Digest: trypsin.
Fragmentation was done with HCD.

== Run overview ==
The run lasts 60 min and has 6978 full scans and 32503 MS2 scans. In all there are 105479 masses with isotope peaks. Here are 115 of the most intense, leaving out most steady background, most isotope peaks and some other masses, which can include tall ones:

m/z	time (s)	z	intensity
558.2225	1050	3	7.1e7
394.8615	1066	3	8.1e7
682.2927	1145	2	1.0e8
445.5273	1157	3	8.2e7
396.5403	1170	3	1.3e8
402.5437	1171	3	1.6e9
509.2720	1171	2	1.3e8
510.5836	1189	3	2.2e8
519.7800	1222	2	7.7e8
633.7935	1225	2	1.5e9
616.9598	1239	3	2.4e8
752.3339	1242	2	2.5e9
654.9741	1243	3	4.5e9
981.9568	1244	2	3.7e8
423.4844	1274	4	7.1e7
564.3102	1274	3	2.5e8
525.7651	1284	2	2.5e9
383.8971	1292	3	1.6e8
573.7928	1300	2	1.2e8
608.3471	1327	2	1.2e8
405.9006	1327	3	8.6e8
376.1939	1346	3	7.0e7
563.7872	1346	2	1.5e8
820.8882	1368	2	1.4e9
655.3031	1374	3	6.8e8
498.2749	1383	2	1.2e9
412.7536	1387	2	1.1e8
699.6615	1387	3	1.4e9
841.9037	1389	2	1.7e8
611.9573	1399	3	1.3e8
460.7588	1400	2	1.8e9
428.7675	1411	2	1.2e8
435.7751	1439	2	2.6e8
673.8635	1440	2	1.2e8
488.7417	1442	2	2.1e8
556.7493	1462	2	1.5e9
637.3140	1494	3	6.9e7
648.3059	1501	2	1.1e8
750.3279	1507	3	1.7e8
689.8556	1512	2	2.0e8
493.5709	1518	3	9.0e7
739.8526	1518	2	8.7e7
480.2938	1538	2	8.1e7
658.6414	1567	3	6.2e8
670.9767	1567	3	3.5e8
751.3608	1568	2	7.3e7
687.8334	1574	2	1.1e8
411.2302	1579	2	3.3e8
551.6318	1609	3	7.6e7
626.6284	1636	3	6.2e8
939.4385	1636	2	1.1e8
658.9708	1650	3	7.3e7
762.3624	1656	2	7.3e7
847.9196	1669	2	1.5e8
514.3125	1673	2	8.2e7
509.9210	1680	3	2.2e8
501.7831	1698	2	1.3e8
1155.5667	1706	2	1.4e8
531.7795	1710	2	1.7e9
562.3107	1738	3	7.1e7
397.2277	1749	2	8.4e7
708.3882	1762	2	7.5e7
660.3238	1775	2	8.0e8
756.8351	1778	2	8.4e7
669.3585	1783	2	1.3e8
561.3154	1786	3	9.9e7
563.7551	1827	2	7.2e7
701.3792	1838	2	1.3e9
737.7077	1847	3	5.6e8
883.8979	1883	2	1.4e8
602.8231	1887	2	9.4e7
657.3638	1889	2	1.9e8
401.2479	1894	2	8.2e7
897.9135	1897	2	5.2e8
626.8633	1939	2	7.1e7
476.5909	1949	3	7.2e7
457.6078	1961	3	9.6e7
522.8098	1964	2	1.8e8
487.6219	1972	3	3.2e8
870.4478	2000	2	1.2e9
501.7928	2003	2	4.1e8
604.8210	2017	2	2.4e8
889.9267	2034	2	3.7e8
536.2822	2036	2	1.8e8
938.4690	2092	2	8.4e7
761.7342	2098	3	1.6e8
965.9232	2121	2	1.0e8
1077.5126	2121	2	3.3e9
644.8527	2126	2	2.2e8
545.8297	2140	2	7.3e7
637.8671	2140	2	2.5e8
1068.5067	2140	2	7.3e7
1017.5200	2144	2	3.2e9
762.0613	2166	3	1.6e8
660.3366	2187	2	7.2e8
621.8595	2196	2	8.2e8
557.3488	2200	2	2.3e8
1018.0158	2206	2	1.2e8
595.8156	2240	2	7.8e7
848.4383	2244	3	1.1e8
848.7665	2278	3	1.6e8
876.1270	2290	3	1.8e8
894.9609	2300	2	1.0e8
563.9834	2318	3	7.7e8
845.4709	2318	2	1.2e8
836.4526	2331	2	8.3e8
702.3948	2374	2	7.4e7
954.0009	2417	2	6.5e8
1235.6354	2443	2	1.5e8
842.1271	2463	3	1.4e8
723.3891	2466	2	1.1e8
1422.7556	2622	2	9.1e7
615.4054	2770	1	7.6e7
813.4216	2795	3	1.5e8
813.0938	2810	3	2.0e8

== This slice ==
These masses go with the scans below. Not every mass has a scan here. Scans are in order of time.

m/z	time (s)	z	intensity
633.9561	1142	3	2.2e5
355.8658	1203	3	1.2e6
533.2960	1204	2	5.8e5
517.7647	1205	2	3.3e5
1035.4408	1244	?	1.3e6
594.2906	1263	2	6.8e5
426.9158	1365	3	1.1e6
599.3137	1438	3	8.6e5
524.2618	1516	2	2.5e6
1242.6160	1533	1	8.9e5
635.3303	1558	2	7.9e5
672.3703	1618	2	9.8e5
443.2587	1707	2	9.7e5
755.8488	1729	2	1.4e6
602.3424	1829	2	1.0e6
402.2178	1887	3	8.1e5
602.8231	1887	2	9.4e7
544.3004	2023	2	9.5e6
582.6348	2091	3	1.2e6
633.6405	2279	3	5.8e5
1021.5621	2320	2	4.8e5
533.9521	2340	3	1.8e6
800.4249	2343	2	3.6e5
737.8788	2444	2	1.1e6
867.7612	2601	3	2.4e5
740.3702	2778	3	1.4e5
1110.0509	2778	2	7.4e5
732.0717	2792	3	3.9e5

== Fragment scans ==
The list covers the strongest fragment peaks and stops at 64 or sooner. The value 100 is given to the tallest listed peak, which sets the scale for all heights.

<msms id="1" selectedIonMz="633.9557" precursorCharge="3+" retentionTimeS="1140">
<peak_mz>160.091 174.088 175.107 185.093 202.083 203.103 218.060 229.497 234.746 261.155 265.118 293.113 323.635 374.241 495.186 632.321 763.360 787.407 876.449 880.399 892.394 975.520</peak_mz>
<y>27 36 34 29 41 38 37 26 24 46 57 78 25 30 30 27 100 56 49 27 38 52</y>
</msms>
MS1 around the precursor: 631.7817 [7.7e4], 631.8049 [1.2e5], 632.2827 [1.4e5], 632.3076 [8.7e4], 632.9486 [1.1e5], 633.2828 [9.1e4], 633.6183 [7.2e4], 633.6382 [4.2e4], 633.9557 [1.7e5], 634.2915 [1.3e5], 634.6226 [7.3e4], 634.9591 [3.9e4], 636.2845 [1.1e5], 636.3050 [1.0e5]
Peak labels:
| m/z | ion |
|---|---|
| 174.088 | a2 |
| 202.083 | b2 |
| 261.155 | y2 |
| 374.241 | y3 |
| 632.321 | y5 |
| 763.360 | y6 |
| 880.399 | b8 |
| 892.394 | y7 |
Candidates, best first:
#1 NSLAHNNEQEMEELNK [90%]

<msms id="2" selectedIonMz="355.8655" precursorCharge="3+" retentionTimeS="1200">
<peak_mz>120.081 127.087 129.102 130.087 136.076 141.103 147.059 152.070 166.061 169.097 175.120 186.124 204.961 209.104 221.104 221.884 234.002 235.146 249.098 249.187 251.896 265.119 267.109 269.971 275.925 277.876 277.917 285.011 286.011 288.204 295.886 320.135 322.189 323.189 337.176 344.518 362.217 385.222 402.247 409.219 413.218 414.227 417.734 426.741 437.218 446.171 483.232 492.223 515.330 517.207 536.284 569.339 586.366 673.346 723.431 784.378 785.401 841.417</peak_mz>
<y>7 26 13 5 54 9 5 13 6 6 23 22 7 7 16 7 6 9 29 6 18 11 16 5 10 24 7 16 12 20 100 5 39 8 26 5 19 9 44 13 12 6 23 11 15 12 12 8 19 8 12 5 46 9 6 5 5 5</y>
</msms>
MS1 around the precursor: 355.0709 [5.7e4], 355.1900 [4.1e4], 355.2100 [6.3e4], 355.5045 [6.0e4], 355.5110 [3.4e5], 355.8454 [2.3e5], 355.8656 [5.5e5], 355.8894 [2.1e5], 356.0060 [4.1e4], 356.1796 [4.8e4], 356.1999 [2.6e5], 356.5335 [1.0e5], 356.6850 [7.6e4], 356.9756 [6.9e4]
Peak labels:
| m/z | ion |
|---|---|
| 175.120 | y1 |
| 186.124 | a2 |
| 288.204 | y2 |
| 322.189 | internal-HAL |
| 362.217 | y6++ |
| 385.222 | y3-NH3 |
| 402.247 | y3 |
| 417.734 | y7-H2O++ |
| 426.741 | y7++ |
| 437.218 | internal-VEHA |
| 515.330 | y4 |
| 569.339 | y5-NH3 |
| 586.366 | y5 |
| 723.431 | y6 |
Candidates, best first:
#1 NVEHALNLR [99%]

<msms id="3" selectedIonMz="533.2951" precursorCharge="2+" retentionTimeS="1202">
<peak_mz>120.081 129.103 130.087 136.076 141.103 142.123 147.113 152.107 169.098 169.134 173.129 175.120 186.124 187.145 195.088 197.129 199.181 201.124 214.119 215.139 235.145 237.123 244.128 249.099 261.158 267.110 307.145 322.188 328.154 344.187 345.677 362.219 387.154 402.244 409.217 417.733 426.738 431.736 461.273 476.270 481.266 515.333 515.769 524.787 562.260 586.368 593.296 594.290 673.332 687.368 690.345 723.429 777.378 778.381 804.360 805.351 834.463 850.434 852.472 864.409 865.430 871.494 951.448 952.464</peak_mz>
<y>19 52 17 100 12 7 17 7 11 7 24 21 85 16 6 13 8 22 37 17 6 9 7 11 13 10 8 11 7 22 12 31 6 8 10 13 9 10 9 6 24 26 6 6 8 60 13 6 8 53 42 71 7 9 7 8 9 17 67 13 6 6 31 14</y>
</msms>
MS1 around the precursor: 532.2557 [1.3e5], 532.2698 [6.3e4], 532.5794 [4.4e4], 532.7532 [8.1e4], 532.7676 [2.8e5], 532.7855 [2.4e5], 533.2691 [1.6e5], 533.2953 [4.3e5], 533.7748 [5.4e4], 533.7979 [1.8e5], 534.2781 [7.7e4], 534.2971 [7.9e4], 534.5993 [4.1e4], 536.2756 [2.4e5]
The same neutral mass as scan 2, at another charge and at about the same time. Recurring here: that scan's y1, y3, y4, y5, y6, y6++ and y7++.
Peak labels:
| m/z | ion |
|---|---|
| 175.120 | y1 |
| 186.124 | a2 |
| 214.119 | b2 |
| 322.188 | internal-HAL |
| 362.219 | y6++ |
| 402.244 | y3 |
| 417.733 | y7-H2O++ |
| 426.738 | y7++ |
| 476.270 | y8++ |
| 515.333 | y4 |
| 524.787 | parent-NH3++ |
| 586.368 | y5 |
| 723.429 | y6 |
| 778.381 | b7 |
| 834.463 | y7-H2O |
| 852.472 | y7 |
Candidates, best first:
#1 NVEHALNLR [99%]

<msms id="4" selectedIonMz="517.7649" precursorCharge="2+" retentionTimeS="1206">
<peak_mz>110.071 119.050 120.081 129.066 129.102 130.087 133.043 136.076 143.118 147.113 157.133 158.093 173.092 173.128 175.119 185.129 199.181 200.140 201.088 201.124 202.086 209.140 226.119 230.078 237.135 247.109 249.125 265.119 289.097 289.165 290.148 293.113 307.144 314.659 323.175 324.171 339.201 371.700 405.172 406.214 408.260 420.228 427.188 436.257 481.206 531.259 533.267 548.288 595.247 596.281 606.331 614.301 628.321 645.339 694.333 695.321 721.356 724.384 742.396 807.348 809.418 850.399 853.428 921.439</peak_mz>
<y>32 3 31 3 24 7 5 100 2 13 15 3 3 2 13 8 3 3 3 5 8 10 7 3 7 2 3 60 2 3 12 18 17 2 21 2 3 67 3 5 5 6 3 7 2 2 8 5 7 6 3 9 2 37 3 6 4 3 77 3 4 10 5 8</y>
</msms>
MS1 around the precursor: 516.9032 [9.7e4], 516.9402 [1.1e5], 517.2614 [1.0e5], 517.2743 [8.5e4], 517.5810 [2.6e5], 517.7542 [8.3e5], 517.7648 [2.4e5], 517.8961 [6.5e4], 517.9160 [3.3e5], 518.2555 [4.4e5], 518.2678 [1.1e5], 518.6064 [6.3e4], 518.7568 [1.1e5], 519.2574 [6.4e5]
Peak labels:
| m/z | ion |
|---|---|
| 129.102 | y1-H2O |
| 130.087 | y1-NH3 |
| 133.043 | Imm-C(cam) |
| 147.113 | y1 |
| 157.133 | a2 |
| 185.129 | b2 |
| 307.144 | y2 |
| 406.214 | y3 |
| 606.331 | y5 |
| 721.356 | y6 |
| 850.399 | y7 |
| 921.439 | y8 |
Candidates, best first:
#1 LAEDSIVC[Carbamidomethyl]K [90%]
Probably co-isolated: HVEDNFYIKDDR (3+, m/z 517.58): y1 175.119, b2 237.135, y2 290.148, y3 405.172, b4 481.206, y4 533.267, b5 595.247, y6 809.418

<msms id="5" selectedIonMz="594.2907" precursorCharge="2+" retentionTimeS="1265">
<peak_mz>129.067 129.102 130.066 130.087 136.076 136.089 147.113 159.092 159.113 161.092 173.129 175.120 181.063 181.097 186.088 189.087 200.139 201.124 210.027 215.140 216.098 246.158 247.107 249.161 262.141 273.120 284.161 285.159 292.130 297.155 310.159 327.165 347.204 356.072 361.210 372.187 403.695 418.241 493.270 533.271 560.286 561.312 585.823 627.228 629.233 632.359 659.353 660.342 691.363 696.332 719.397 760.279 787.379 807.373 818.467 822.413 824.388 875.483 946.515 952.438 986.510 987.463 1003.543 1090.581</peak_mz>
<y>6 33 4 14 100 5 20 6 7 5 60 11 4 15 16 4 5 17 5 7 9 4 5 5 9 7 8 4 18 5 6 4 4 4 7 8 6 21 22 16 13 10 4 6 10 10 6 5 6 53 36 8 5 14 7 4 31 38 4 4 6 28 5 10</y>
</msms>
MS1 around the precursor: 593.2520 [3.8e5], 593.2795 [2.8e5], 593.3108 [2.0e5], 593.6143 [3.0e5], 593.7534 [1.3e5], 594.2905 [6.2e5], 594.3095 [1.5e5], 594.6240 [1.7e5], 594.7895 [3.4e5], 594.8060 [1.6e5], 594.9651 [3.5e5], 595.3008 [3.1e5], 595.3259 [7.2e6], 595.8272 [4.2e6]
Peak labels:
| m/z | ion |
|---|---|
| 136.076 | Imm-Y |
| 173.129 | a2 |
| 175.120 | y1 |
| 201.124 | b2 |
| 292.130 | internal-YQ |
| 347.204 | y3 |
| 403.695 | y7-H2O++ |
| 418.241 | y4 |
| 533.271 | y5 |
| 696.332 | y6 |
| 824.388 | y7 |
| 987.463 | y8 |
Candidates, best first:
#1 SLYQYDAATR [99%]

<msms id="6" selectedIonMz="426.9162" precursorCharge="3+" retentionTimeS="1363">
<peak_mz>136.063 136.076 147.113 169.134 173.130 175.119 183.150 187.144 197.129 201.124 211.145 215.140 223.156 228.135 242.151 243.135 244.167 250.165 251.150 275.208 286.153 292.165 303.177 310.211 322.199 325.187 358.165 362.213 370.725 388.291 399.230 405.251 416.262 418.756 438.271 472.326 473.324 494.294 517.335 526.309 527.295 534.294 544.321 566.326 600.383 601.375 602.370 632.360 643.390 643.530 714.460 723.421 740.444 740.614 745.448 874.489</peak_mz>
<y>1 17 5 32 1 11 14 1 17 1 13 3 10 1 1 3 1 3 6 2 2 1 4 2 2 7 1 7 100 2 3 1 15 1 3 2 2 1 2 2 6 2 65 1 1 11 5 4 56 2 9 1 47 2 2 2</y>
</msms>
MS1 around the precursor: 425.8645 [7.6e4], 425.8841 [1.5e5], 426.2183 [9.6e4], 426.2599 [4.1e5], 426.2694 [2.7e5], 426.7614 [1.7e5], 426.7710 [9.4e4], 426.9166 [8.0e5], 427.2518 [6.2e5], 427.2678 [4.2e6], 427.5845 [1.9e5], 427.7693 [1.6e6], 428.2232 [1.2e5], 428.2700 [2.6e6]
Peak labels:
| m/z | ion |
|---|---|
| 136.076 | Imm-Y |
| 147.113 | y1 |
| 250.165 | y4-H2O++ |
| 275.208 | y2 |
| 292.165 | b2 |
| 388.291 | y3 |
| 405.251 | b3 |
| 494.294 | y8++ |
| 517.335 | y4 |
| 534.294 | b4 |
| 632.360 | y5 |
| 745.448 | y6 |
| 874.489 | y7 |
Candidates, best first:
#1 YKLEIDEIKK [90%]
Probably co-isolated: LPVQLQR (2+, m/z 427.27): y1 175.119, b2 211.145, y2 303.177, b3 310.211, y3 416.262, b4 438.271, y4 544.321, y5 643.390, y6 740.444

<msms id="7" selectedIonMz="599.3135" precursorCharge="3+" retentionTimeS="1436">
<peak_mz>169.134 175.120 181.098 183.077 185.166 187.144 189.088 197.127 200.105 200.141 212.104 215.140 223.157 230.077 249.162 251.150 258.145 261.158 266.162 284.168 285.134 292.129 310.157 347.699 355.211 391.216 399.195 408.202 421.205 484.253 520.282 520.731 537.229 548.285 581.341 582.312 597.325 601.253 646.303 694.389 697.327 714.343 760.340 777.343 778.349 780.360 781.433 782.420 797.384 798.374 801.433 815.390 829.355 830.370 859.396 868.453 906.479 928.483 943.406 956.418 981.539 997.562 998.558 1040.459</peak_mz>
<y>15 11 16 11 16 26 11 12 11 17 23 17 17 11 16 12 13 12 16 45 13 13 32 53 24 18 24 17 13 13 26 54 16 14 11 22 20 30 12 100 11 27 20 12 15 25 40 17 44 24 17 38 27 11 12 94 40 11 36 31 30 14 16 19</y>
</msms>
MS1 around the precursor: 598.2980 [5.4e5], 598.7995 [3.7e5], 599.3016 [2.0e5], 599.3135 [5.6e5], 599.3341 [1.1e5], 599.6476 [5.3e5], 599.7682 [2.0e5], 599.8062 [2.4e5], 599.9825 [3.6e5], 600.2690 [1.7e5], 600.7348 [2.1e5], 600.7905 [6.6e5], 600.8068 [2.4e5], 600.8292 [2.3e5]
Peak labels:
| m/z | ion |
|---|---|
| 187.144 | internal-LT-CO |
| 197.127 | internal-LT-H2O |
| 215.140 | internal-LT |
| 230.077 | b2 |
| 258.145 | internal-KE |
| 266.162 | y2-H2O |
| 284.168 | y2 |
| 292.129 | b5-H2O++ |
| 347.699 | y6++ |
| 355.211 | y3 |
| 391.216 | y7++ |
| 399.195 | b7-H2O++ |
| 408.202 | b7++ |
| 484.253 | y4 |
| 548.285 | internal-PLEAH |
| 597.325 | y5 |
| 601.253 | b5 |
| 694.389 | y6 |
| 697.327 | b6-NH3 |
| 714.343 | b6 |
| 781.433 | y7 |
| 797.384 | b7-H2O |
| 798.374 | b7-NH3 |
| 815.390 | b7 |
| 868.453 | y8 |
| 928.483 | b8 |
| 981.539 | y9 |
Candidates, best first:
#1 DNKENLTISSPLEAHK [99%]

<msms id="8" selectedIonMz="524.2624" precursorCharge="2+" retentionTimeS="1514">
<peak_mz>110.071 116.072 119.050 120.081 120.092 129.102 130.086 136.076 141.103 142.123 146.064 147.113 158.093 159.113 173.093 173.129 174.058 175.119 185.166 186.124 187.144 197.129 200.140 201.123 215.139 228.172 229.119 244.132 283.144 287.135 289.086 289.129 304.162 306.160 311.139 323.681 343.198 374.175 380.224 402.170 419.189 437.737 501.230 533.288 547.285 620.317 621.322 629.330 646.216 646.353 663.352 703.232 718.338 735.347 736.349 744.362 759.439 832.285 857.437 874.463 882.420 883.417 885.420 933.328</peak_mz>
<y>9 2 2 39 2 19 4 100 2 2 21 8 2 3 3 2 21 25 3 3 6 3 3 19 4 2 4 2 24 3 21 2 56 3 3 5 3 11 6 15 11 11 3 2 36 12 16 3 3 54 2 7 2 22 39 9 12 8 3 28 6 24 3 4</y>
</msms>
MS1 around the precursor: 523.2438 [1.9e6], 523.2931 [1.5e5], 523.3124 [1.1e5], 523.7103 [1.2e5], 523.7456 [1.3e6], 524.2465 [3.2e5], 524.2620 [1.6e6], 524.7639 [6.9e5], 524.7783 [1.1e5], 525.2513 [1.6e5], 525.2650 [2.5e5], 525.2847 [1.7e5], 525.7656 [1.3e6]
Peak labels:
| m/z | ion |
|---|---|
| 146.064 | a1 |
| 158.093 | y1-NH3 |
| 174.058 | b1 |
| 175.119 | y1 |
| 201.123 | internal-DI-CO |
| 228.172 | internal-VK |
| 229.119 | internal-DI |
| 244.132 | internal-KD |
| 287.135 | y2-NH3 |
| 289.086 | b2 |
| 304.162 | y2 |
| 323.681 | y5++ |
| 343.198 | internal-VKD |
| 374.175 | a3 |
| 380.224 | y6++ |
| 402.170 | b3 |
| 419.189 | y3 |
| 437.737 | y7++ |
| 547.285 | y4 |
| 629.330 | b5 |
| 646.353 | y5 |
| 744.362 | b6 |
| 759.439 | y6 |
| 857.437 | y7-NH3 |
| 874.463 | y7 |
Candidates, best first:
#1 [Acetyl]-MDIVKDER [99%]

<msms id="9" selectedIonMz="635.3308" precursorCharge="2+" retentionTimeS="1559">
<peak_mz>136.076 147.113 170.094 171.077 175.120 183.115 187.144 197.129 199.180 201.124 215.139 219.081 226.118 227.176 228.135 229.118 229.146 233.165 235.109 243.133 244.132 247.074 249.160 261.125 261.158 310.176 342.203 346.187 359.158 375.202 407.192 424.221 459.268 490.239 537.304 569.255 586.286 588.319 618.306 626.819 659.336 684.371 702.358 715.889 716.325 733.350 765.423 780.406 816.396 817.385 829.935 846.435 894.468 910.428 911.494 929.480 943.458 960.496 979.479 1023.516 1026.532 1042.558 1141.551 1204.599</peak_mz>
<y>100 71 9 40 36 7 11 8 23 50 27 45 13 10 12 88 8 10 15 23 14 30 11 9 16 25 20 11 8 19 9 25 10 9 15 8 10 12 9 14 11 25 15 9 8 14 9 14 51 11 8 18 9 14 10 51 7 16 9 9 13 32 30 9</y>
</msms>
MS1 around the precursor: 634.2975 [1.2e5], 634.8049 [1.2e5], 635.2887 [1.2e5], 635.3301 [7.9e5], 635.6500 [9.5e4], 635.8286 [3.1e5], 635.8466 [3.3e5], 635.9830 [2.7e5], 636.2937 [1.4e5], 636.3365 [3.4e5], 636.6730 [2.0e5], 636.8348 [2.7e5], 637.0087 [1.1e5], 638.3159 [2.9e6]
Peak labels:
| m/z | ion |
|---|---|
| 136.076 | Imm-Y |
| 147.113 | y1 |
| 226.118 | b2-H2O |
| 244.132 | b2 |
| 310.176 | y2 |
| 359.158 | b3 |
| 375.202 | internal-NIF |
| 407.192 | y3-NH3 |
| 424.221 | y3 |
| 537.304 | y4 |
| 569.255 | b5-NH3 |
| 586.286 | b5 |
| 626.819 | parent-NH3++ |
| 684.371 | y5 |
| 716.325 | b6-NH3 |
| 733.350 | b6 |
| 846.435 | b7 |
| 894.468 | y7-NH3 |
| 911.494 | y7 |
| 943.458 | b8-NH3 |
| 960.496 | b8 |
| 1026.532 | y8 |
| 1141.551 | y9 |
Candidates, best first:
#1 KDDNIFLNYK [99%]
Probably co-isolated: VEILNNELGNR (2+, m/z 635.84): y1 175.120, b2 229.118, b3 342.203, y4 459.268, y6 702.358, y7 816.396, y8 929.480, y9 1042.558

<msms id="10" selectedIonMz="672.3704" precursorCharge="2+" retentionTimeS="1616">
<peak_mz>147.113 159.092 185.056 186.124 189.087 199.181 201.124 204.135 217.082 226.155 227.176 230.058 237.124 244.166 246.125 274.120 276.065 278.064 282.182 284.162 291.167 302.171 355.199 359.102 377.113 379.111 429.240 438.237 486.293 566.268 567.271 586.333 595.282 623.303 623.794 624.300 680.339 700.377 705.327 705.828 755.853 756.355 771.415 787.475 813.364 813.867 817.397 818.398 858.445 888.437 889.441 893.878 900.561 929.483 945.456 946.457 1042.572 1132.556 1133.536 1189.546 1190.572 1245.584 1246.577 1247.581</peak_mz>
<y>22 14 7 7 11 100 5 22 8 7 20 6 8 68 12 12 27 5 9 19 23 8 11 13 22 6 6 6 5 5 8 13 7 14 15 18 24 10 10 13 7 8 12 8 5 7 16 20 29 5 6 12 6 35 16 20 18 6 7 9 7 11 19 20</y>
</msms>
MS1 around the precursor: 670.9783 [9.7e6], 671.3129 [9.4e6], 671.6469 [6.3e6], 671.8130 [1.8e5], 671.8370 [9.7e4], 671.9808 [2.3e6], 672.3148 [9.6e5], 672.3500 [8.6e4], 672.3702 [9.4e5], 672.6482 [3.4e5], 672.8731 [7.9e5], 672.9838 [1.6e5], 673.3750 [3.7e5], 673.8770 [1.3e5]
Peak labels:
| m/z | ion |
|---|---|
| 189.087 | b2 |
| 284.162 | b3-H2O |
| 302.171 | b3 |
| 486.293 | b5 |
| 586.333 | y5 |
| 700.377 | y6 |
| 771.415 | y7 |
| 858.445 | y8 |
| 929.483 | y9 |
| 1042.572 | y10 |
Candidates, best first:
#1 TSILASANPINSR [99%]
Probably co-isolated: IIC[Carbamidomethyl]DTYGGWGAHGGGAFSGK (3+, m/z 670.98): y1 147.113, y2 204.135, b2 227.176, y3 291.167, y4 438.237, y8 680.339, y9 817.397, y10 888.437, y11 945.456, y14 1245.584

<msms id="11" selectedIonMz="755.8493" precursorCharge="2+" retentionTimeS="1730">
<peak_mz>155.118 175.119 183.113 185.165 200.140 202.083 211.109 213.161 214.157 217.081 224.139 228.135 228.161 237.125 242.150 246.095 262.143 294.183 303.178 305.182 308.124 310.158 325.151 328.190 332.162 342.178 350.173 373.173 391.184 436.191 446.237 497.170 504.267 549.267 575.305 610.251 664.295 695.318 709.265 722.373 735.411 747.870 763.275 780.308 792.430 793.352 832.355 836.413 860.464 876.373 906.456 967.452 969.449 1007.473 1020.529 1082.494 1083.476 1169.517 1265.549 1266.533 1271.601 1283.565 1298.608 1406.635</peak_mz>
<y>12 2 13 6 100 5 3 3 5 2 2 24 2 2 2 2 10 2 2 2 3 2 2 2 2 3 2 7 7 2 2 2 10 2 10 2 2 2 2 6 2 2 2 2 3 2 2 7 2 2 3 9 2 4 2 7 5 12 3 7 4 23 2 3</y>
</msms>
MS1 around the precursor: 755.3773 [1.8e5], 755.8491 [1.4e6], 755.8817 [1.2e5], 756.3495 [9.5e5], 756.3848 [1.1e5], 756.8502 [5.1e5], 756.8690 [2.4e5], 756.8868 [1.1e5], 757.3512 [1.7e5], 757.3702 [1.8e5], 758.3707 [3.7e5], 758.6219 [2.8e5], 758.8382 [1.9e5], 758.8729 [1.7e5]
Peak labels:
| m/z | ion |
|---|---|
| 200.140 | a2 |
| 202.083 | internal-NS |
| 211.109 | b2-NH3 |
| 228.135 | b2 |
| 262.143 | y2 |
| 325.151 | b3-NH3 |
| 342.178 | b3 |
| 373.173 | y3-H2O |
| 391.184 | y3 |
| 504.267 | y4 |
| 575.305 | y5 |
| 722.373 | y6 |
| 836.413 | y7 |
| 967.452 | y8 |
| 1082.494 | y9 |
| 1169.517 | y10 |
| 1265.549 | y11-H2O |
| 1266.533 | y11-NH3 |
| 1283.565 | y11 |
Candidates, best first:
#1 NINSDMNFALEDK [99%]

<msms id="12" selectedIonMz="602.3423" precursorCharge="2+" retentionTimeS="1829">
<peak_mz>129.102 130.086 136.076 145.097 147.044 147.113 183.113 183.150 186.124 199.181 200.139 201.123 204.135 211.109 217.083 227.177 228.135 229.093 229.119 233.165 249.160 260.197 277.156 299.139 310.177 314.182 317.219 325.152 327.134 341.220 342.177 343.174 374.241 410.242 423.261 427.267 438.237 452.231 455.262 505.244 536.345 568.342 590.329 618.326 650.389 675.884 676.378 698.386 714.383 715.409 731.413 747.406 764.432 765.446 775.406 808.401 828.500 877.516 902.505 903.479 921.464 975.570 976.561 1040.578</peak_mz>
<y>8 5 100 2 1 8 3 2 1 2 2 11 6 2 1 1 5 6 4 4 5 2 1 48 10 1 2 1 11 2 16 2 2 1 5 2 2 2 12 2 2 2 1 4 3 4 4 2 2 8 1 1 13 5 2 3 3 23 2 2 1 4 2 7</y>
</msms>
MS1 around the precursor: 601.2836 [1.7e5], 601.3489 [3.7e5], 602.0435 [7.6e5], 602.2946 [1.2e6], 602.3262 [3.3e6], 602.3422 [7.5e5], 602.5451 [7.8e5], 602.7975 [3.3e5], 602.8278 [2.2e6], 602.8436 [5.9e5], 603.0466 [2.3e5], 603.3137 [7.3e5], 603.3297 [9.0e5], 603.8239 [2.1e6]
Peak labels:
| m/z | ion |
|---|---|
| 129.102 | y1-H2O |
| 130.086 | y1-NH3 |
| 147.113 | y1 |
| 201.123 | a2 |
| 211.109 | b2-H2O |
| 229.119 | b2 |
| 260.197 | y2 |
| 374.241 | y3 |
| 698.386 | y6-NH3 |
| 715.409 | y6 |
| 828.500 | y7 |
| 975.570 | y8 |
Candidates, best first:
#1 EVFINNINIK [90%]

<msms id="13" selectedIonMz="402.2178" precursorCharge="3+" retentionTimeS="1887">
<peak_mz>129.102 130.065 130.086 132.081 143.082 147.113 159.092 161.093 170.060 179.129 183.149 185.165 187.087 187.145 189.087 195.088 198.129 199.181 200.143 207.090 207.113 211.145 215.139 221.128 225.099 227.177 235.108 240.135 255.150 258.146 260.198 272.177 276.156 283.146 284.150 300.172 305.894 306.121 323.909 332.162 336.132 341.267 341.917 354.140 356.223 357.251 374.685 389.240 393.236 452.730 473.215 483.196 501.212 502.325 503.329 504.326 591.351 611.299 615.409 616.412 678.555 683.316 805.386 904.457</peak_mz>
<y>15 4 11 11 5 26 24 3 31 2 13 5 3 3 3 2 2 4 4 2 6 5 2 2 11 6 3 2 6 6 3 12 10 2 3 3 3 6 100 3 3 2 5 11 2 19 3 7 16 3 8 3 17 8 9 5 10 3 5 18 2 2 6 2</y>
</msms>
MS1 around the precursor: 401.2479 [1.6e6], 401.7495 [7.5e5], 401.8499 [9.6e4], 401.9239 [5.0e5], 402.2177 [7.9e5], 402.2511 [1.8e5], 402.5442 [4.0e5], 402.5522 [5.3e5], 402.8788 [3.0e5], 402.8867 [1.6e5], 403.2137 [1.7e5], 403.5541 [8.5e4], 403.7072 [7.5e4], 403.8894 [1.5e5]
Peak labels:
| m/z | ion |
|---|---|
| 129.102 | y1-H2O |
| 130.086 | y1-NH3 |
| 147.113 | y1 |
| 179.129 | y3++ |
| 207.090 | b2-H2O |
| 225.099 | b2 |
| 260.198 | y2 |
| 332.162 | internal-SFP |
| 336.132 | b3-H2O |
| 354.140 | b3 |
| 357.251 | y3 |
| 473.215 | a4 |
| 483.196 | b4-H2O |
| 501.212 | b4 |
| 504.326 | y4 |
| 591.351 | y5 |
| 683.316 | b6-H2O |
Candidates, best first:
#1 HSEFISFPIK [99%]

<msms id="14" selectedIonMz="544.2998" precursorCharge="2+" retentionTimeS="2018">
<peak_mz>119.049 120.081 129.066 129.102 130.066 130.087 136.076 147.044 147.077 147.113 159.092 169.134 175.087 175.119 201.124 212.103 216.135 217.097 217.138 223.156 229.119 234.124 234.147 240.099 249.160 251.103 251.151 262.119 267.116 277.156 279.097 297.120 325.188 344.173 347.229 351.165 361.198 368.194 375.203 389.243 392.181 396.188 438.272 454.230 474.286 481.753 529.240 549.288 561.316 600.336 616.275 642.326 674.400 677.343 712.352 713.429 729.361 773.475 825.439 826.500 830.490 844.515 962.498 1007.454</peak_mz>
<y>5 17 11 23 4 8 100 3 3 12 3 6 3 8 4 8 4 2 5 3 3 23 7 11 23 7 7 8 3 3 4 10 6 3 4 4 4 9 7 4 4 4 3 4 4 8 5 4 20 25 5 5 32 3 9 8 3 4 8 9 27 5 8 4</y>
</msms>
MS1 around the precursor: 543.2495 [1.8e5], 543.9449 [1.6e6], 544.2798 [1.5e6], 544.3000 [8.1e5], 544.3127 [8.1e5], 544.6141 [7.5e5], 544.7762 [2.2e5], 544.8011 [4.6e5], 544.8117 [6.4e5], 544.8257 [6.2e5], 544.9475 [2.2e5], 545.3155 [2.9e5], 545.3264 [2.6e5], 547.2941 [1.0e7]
Peak labels:
| m/z | ion |
|---|---|
| 159.092 | Imm-W |
| 175.119 | y1 |
| 240.099 | b2-H2O |
| 297.120 | b3-H2O |
| 344.173 | y2-NH3 |
| 361.198 | y2 |
| 396.188 | b4-H2O |
| 474.286 | y3 |
| 561.316 | y4 |
| 674.400 | y5 |
| 773.475 | y6 |
| 830.490 | y7 |
Candidates, best first:
#1 EQGVLSLWR [99%]
Probably co-isolated: YLDYIHLYSDISK (3+, m/z 543.94): y1 147.113, y2 234.147, b2 277.156, y3 347.229, b3 392.181, y5 549.288, y6 712.352, y7 825.439, y8 962.498

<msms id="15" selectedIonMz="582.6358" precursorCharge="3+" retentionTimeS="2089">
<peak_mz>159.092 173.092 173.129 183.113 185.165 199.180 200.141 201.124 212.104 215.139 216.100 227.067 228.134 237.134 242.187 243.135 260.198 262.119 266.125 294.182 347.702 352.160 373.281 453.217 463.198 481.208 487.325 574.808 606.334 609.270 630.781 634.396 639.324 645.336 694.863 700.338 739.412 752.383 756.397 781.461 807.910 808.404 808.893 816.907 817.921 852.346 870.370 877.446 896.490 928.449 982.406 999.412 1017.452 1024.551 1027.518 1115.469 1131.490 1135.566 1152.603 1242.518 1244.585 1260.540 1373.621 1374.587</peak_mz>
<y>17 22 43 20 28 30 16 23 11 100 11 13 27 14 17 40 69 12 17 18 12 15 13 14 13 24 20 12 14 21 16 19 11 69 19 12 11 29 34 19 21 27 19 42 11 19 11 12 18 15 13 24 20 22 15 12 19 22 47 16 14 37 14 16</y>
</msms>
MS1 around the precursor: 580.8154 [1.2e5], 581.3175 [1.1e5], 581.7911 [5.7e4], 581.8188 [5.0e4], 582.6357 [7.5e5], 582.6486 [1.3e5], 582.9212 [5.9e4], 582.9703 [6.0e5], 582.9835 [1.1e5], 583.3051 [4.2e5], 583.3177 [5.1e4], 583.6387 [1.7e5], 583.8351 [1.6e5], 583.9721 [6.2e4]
Peak labels:
| m/z | ion |
|---|---|
| 200.141 | internal-NI-CO |
| 215.139 | a2 |
| 228.134 | internal-NI |
| 237.134 | internal-VH |
| 242.187 | y2-H2O |
| 243.135 | b2 |
| 260.198 | y2 |
| 262.119 | internal-FN |
| 266.125 | internal-HQ |
| 352.160 | internal-DVH |
| 373.281 | y3 |
| 481.208 | internal-EDVH |
| 487.325 | y4 |
| 634.396 | y5 |
| 645.336 | y10++ |
| 694.863 | y11++ |
| 752.383 | y12++ |
| 781.461 | y6 |
| 807.910 | y13-H2O++ |
| 808.404 | y13-NH3++ |
| 816.907 | y13++ |
| 896.490 | y7 |
| 1024.551 | y8 |
| 1135.566 | y9-NH3 |
| 1152.603 | y9 |
| 1373.621 | b11 |
Candidates, best first:
#1 IEDVHQQDFFNILK [99%]

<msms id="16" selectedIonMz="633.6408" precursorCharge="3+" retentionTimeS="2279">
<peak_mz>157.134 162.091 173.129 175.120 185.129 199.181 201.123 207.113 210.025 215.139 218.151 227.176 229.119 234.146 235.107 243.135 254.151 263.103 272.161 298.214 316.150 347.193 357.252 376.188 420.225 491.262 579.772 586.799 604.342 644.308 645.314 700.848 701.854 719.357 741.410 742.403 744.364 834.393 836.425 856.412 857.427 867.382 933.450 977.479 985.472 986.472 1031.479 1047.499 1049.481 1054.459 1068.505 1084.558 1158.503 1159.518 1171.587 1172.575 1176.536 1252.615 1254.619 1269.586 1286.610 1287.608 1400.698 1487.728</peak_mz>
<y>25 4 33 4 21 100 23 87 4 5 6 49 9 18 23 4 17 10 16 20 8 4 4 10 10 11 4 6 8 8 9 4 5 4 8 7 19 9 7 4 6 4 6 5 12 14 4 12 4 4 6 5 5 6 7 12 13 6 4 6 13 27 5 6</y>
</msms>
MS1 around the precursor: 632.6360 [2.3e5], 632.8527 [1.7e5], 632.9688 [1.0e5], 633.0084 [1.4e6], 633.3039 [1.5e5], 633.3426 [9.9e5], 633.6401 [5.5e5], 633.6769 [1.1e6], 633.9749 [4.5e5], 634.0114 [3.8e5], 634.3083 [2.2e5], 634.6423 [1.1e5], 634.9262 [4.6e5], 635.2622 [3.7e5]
Peak labels:
| m/z | ion |
|---|---|
| 201.123 | y2-NH3 |
| 207.113 | a2 |
| 218.151 | y2 |
| 235.107 | b2 |
| 347.193 | y3 |
| 376.188 | internal-FDI |
| 579.772 | y10-H2O++ |
| 604.342 | y5 |
| 645.314 | y11++ |
| 701.854 | y12++ |
| 719.357 | y6 |
| 834.393 | y7 |
| 933.450 | y8 |
| 1047.499 | y9 |
| 1159.518 | y10-NH3 |
| 1176.536 | y10 |
Candidates, best first:
#1 SFFDILENVDDEKEAK [99%]
Probably co-isolated: LIALSIDSVEDHLAWSK (3+, m/z 633.01): b2 227.176, y2 234.146, b3 298.214, y3 420.225, y4 491.262, y6 741.410, y8 985.472, y11 1286.610

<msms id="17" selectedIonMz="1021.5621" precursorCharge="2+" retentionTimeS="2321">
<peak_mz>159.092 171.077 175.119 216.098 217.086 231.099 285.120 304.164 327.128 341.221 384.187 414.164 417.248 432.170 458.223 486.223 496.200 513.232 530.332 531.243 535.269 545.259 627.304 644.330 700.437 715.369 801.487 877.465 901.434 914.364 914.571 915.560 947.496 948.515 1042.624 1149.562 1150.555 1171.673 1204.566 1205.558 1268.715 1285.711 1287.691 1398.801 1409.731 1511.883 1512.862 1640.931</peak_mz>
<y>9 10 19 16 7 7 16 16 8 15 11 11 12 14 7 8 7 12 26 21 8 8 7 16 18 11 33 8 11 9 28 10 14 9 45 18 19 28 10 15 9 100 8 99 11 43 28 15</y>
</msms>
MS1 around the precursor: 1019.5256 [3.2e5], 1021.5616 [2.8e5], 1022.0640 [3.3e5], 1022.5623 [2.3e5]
Peak labels:
| m/z | ion |
|---|---|
| 175.119 | y1 |
| 216.098 | internal-NT |
| 231.099 | internal-TE |
| 304.164 | y2 |
| 341.221 | internal-IIN |
| 384.187 | b4-H2O |
| 417.248 | y3 |
| 458.223 | internal-NTEI |
| 513.232 | b5-H2O |
| 530.332 | y4 |
| 531.243 | b5 |
| 627.304 | b6-NH3 |
| 644.330 | b6 |
| 700.437 | y6 |
| 801.487 | y7 |
| 914.571 | y8 |
| 1042.624 | y9 |
| 1171.673 | y10 |
| 1285.711 | y11 |
| 1398.801 | y12 |
| 1511.883 | y13 |
| 1640.931 | y14 |
Candidates, best first:
#1 VSNTEIINEQITGILIER [99%]

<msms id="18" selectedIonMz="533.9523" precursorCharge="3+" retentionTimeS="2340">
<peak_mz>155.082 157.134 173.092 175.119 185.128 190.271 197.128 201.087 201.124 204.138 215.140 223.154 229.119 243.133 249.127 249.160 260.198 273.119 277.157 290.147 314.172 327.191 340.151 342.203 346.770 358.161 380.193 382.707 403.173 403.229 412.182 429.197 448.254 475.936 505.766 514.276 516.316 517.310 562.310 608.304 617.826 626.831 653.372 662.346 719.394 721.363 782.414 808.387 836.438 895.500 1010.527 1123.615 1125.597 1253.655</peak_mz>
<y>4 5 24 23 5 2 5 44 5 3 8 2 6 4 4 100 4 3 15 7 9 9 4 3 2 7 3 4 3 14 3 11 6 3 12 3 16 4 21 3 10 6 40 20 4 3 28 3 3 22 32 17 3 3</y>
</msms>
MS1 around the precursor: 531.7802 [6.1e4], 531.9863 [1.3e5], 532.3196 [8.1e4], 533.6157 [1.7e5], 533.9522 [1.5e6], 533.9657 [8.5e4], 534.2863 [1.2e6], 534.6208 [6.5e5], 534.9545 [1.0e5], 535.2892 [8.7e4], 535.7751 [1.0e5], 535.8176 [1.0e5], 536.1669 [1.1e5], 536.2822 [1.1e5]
Peak labels:
| m/z | ion |
|---|---|
| 157.134 | internal-IA-CO |
| 173.092 | internal-AE-CO |
| 175.119 | y1 |
| 185.128 | internal-IA |
| 201.087 | internal-AE |
| 201.124 | internal-LD-CO |
| 215.140 | internal-EL-CO |
| 229.119 | internal-LD |
| 243.133 | internal-EL |
| 249.160 | a2 |
| 273.119 | y2-NH3 |
| 277.157 | b2 |
| 290.147 | y2 |
| 314.172 | internal-IAE |
| 327.191 | y5++ |
| 340.151 | internal-ELD-H2O |
| 342.203 | internal-LDL |
| 358.161 | internal-ELD |
| 380.193 | internal-LEH |
| 382.707 | y6-H2O++ |
| 403.229 | y3 |
| 429.197 | internal-AELD |
| 448.254 | y7++ |
| 505.766 | y8++ |
| 516.316 | y4 |
| 562.310 | y9++ |
| 617.826 | y10-H2O++ |
| 626.831 | y10++ |
| 653.372 | y5 |
| 662.346 | y11++ |
| 782.414 | y6 |
| 895.500 | y7 |
| 1010.527 | y8 |
| 1123.615 | y9 |
Candidates, best first:
#1 YIAELDLEHLLDR [99%]

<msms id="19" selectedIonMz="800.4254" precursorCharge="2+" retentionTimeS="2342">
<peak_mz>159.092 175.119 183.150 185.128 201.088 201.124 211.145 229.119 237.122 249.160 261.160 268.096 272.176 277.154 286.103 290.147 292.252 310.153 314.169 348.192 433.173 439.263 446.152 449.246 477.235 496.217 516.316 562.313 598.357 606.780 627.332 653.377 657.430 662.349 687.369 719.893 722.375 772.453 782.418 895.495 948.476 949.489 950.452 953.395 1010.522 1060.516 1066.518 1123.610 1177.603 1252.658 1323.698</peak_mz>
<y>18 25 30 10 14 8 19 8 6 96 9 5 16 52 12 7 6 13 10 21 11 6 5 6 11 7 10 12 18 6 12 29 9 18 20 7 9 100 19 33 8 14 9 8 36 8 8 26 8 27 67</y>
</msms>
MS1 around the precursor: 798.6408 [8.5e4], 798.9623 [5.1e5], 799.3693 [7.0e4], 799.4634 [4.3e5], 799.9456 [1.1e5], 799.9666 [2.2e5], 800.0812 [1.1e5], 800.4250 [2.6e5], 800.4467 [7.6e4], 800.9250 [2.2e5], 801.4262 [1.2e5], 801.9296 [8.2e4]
The same neutral mass as scan 18, in a different charge state and at about the same time. The peaks in common include scan 18's y4, y5, y6, y7, y8, y9, y9++ and y11++.
Peak labels:
| m/z | ion |
|---|---|
| 175.119 | y1 |
| 185.128 | internal-IA |
| 201.088 | internal-AE |
| 201.124 | internal-LD-CO |
| 229.119 | internal-LD |
| 249.160 | a2 |
| 277.154 | b2 |
| 290.147 | y2 |
| 348.192 | b3 |
| 477.235 | b4 |
| 516.316 | y4 |
| 562.313 | y9++ |
| 653.377 | y5 |
| 662.349 | y11++ |
| 782.418 | y6 |
| 895.495 | y7 |
| 1010.522 | y8 |
| 1066.518 | b9-H2O |
| 1123.610 | y9 |
| 1252.658 | y10 |
| 1323.698 | y11 |
Candidates, best first:
#1 YIAELDLEHLLDR [99%]

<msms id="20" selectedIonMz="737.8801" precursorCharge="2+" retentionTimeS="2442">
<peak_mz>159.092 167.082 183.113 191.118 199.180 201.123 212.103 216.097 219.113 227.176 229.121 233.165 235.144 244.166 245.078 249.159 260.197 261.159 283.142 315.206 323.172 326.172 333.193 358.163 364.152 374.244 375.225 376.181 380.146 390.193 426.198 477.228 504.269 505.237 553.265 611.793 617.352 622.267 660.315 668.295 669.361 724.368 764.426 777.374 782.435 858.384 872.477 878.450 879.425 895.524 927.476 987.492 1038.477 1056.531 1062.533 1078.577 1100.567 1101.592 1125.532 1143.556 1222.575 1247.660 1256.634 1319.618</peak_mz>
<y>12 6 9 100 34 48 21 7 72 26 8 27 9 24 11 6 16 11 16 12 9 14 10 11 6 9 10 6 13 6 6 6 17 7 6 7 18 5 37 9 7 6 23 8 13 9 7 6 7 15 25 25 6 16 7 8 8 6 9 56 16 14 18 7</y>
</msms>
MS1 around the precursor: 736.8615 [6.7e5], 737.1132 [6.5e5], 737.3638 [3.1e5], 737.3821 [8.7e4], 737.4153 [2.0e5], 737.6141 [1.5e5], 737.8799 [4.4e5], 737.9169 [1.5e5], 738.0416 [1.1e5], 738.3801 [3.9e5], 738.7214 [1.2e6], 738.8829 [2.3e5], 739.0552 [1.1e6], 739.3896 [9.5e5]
Peak labels:
| m/z | ion |
|---|---|
| 191.118 | a2 |
| 219.113 | b2 |
| 260.197 | y2 |
| 358.163 | internal-LED |
| 375.225 | y3 |
| 380.146 | internal-SEY |
| 504.269 | y4 |
| 553.265 | internal-EYFL |
| 617.352 | y5 |
| 764.426 | y6 |
| 927.476 | y7 |
| 1056.531 | y8 |
| 1125.532 | y9-H2O |
| 1143.556 | y9 |
| 1256.634 | y10 |
Candidates, best first:
#1 AFLSEYFLEDIK [99%]
Probably co-isolated: KTNPLDLLPPSNFSLDEWK (3+, m/z 738.72): y2 333.193, b6 669.361, y6 777.374, b8 895.524, y10 1222.575

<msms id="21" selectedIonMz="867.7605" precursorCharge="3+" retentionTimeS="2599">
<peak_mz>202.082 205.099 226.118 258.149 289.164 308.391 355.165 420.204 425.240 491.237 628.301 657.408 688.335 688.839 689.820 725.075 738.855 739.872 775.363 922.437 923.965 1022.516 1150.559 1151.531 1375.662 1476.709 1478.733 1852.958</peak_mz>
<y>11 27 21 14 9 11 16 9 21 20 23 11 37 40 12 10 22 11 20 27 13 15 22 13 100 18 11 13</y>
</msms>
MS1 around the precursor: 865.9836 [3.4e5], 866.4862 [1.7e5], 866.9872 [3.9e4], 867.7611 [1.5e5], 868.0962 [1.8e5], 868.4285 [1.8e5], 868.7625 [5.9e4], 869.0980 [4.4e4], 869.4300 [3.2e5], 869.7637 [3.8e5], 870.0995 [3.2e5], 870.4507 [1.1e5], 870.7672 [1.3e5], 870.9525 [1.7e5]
Peak labels:
| m/z | ion |
|---|---|
| 202.082 | internal-SN |
| 205.099 | b2 |
| 226.118 | internal-PQ |
| 289.164 | y3 |
| 355.165 | internal-PQE |
| 420.204 | y4 |
| 491.237 | y5 |
| 628.301 | y6 |
| 688.335 | y12++ |
| 688.839 | y12++ 13C |
| 738.855 | y13++ |
| 775.363 | y7 |
| 922.437 | y8 |
| 923.965 | y17++ |
| 1150.559 | y10 |
| 1375.662 | y12 |
| 1476.709 | y13 |
Candidates, best first:
#1 GFVSNSYLSGLTPQEVFFHAMGGR [90%]

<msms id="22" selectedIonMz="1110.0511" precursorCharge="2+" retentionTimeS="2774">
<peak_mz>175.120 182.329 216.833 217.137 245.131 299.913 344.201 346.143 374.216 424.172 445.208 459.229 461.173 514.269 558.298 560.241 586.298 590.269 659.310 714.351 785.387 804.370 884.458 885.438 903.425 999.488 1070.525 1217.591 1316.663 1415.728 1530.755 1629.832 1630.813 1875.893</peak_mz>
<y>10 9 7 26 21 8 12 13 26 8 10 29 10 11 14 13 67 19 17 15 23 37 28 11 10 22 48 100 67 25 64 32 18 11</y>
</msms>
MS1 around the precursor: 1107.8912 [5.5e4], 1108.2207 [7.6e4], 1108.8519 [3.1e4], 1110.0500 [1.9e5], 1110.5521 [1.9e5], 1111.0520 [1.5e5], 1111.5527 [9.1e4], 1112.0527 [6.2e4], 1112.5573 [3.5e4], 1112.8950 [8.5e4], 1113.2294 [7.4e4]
Peak labels:
| m/z | ion |
|---|---|
| 175.120 | y1 |
| 217.137 | a2 |
| 245.131 | b2 |
| 344.201 | b3 |
| 346.143 | internal-VDM |
| 374.216 | y3 |
| 459.229 | b4 |
| 461.173 | internal-DMVD |
| 586.298 | y5 |
| 590.269 | b5 |
| 714.351 | y6 |
| 785.387 | y7 |
| 804.370 | b7 |
| 884.458 | y8 |
| 903.425 | b8 |
| 999.488 | y9 |
| 1070.525 | y10 |
| 1217.591 | y11 |
| 1316.663 | y12 |
| 1415.728 | y13 |
| 1530.755 | y14 |
| 1629.832 | y15 |
| 1875.893 | y17 |
Candidates, best first:
#1 MLVDMVDVVFADVAQPDQAR [99%]

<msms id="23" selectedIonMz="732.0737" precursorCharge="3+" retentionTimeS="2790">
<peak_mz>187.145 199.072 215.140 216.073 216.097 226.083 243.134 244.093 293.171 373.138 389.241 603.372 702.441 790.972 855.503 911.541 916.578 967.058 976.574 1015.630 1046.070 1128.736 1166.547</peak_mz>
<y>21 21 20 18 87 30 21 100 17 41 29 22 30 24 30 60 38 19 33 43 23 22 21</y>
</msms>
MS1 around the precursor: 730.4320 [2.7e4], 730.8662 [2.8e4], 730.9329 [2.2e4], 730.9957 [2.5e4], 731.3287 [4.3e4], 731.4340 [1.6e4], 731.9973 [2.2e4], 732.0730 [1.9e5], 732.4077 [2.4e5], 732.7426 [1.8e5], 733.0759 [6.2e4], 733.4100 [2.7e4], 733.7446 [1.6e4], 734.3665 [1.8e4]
Peak labels:
| m/z | ion |
|---|---|
| 187.145 | internal-TI-CO |
| 215.140 | internal-TI |
| 216.097 | a2 |
| 226.083 | b2-H2O |
| 243.134 | internal-EL |
| 244.093 | b2 |
| 373.138 | b3 |
| 389.241 | y3 |
| 603.372 | y5 |
| 702.441 | y6 |
| 911.541 | y16++ |
| 916.578 | y8 |
| 967.058 | y17-H2O++ |
| 1128.736 | y10 |
Candidates, best first:
#1 NEELENISHLVTIVTILEK [90%]

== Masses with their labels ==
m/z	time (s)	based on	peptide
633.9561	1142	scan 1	NSLAHNNEQEMEELNK
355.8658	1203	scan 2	NVEHALNLR
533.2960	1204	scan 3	NVEHALNLR
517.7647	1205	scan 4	LAEDSIVC[Carbamidomethyl]K
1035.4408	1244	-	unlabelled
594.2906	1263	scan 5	SLYQYDAATR
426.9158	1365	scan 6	YKLEIDEIKK
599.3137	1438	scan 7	DNKENLTISSPLEAHK
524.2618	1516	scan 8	[Acetyl]-MDIVKDER
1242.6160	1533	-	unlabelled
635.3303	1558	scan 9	KDDNIFLNYK
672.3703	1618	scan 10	TSILASANPINSR
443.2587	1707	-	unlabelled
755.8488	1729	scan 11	NINSDMNFALEDK
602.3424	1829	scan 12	EVFINNINIK
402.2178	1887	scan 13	HSEFISFPIK
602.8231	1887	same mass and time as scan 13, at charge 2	HSEFISFPIK
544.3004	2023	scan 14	EQGVLSLWR
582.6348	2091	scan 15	IEDVHQQDFFNILK
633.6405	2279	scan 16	SFFDILENVDDEKEAK
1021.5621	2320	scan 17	VSNTEIINEQITGILIER
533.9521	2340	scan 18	YIAELDLEHLLDR
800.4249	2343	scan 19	YIAELDLEHLLDR
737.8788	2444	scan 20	AFLSEYFLEDIK
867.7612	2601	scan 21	GFVSNSYLSGLTPQEVFFHAMGGR
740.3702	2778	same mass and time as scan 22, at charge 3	MLVDMVDVVFADVAQPDQAR
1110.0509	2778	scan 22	MLVDMVDVVFADVAQPDQAR
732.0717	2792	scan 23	NEELENISHLVTIVTILEK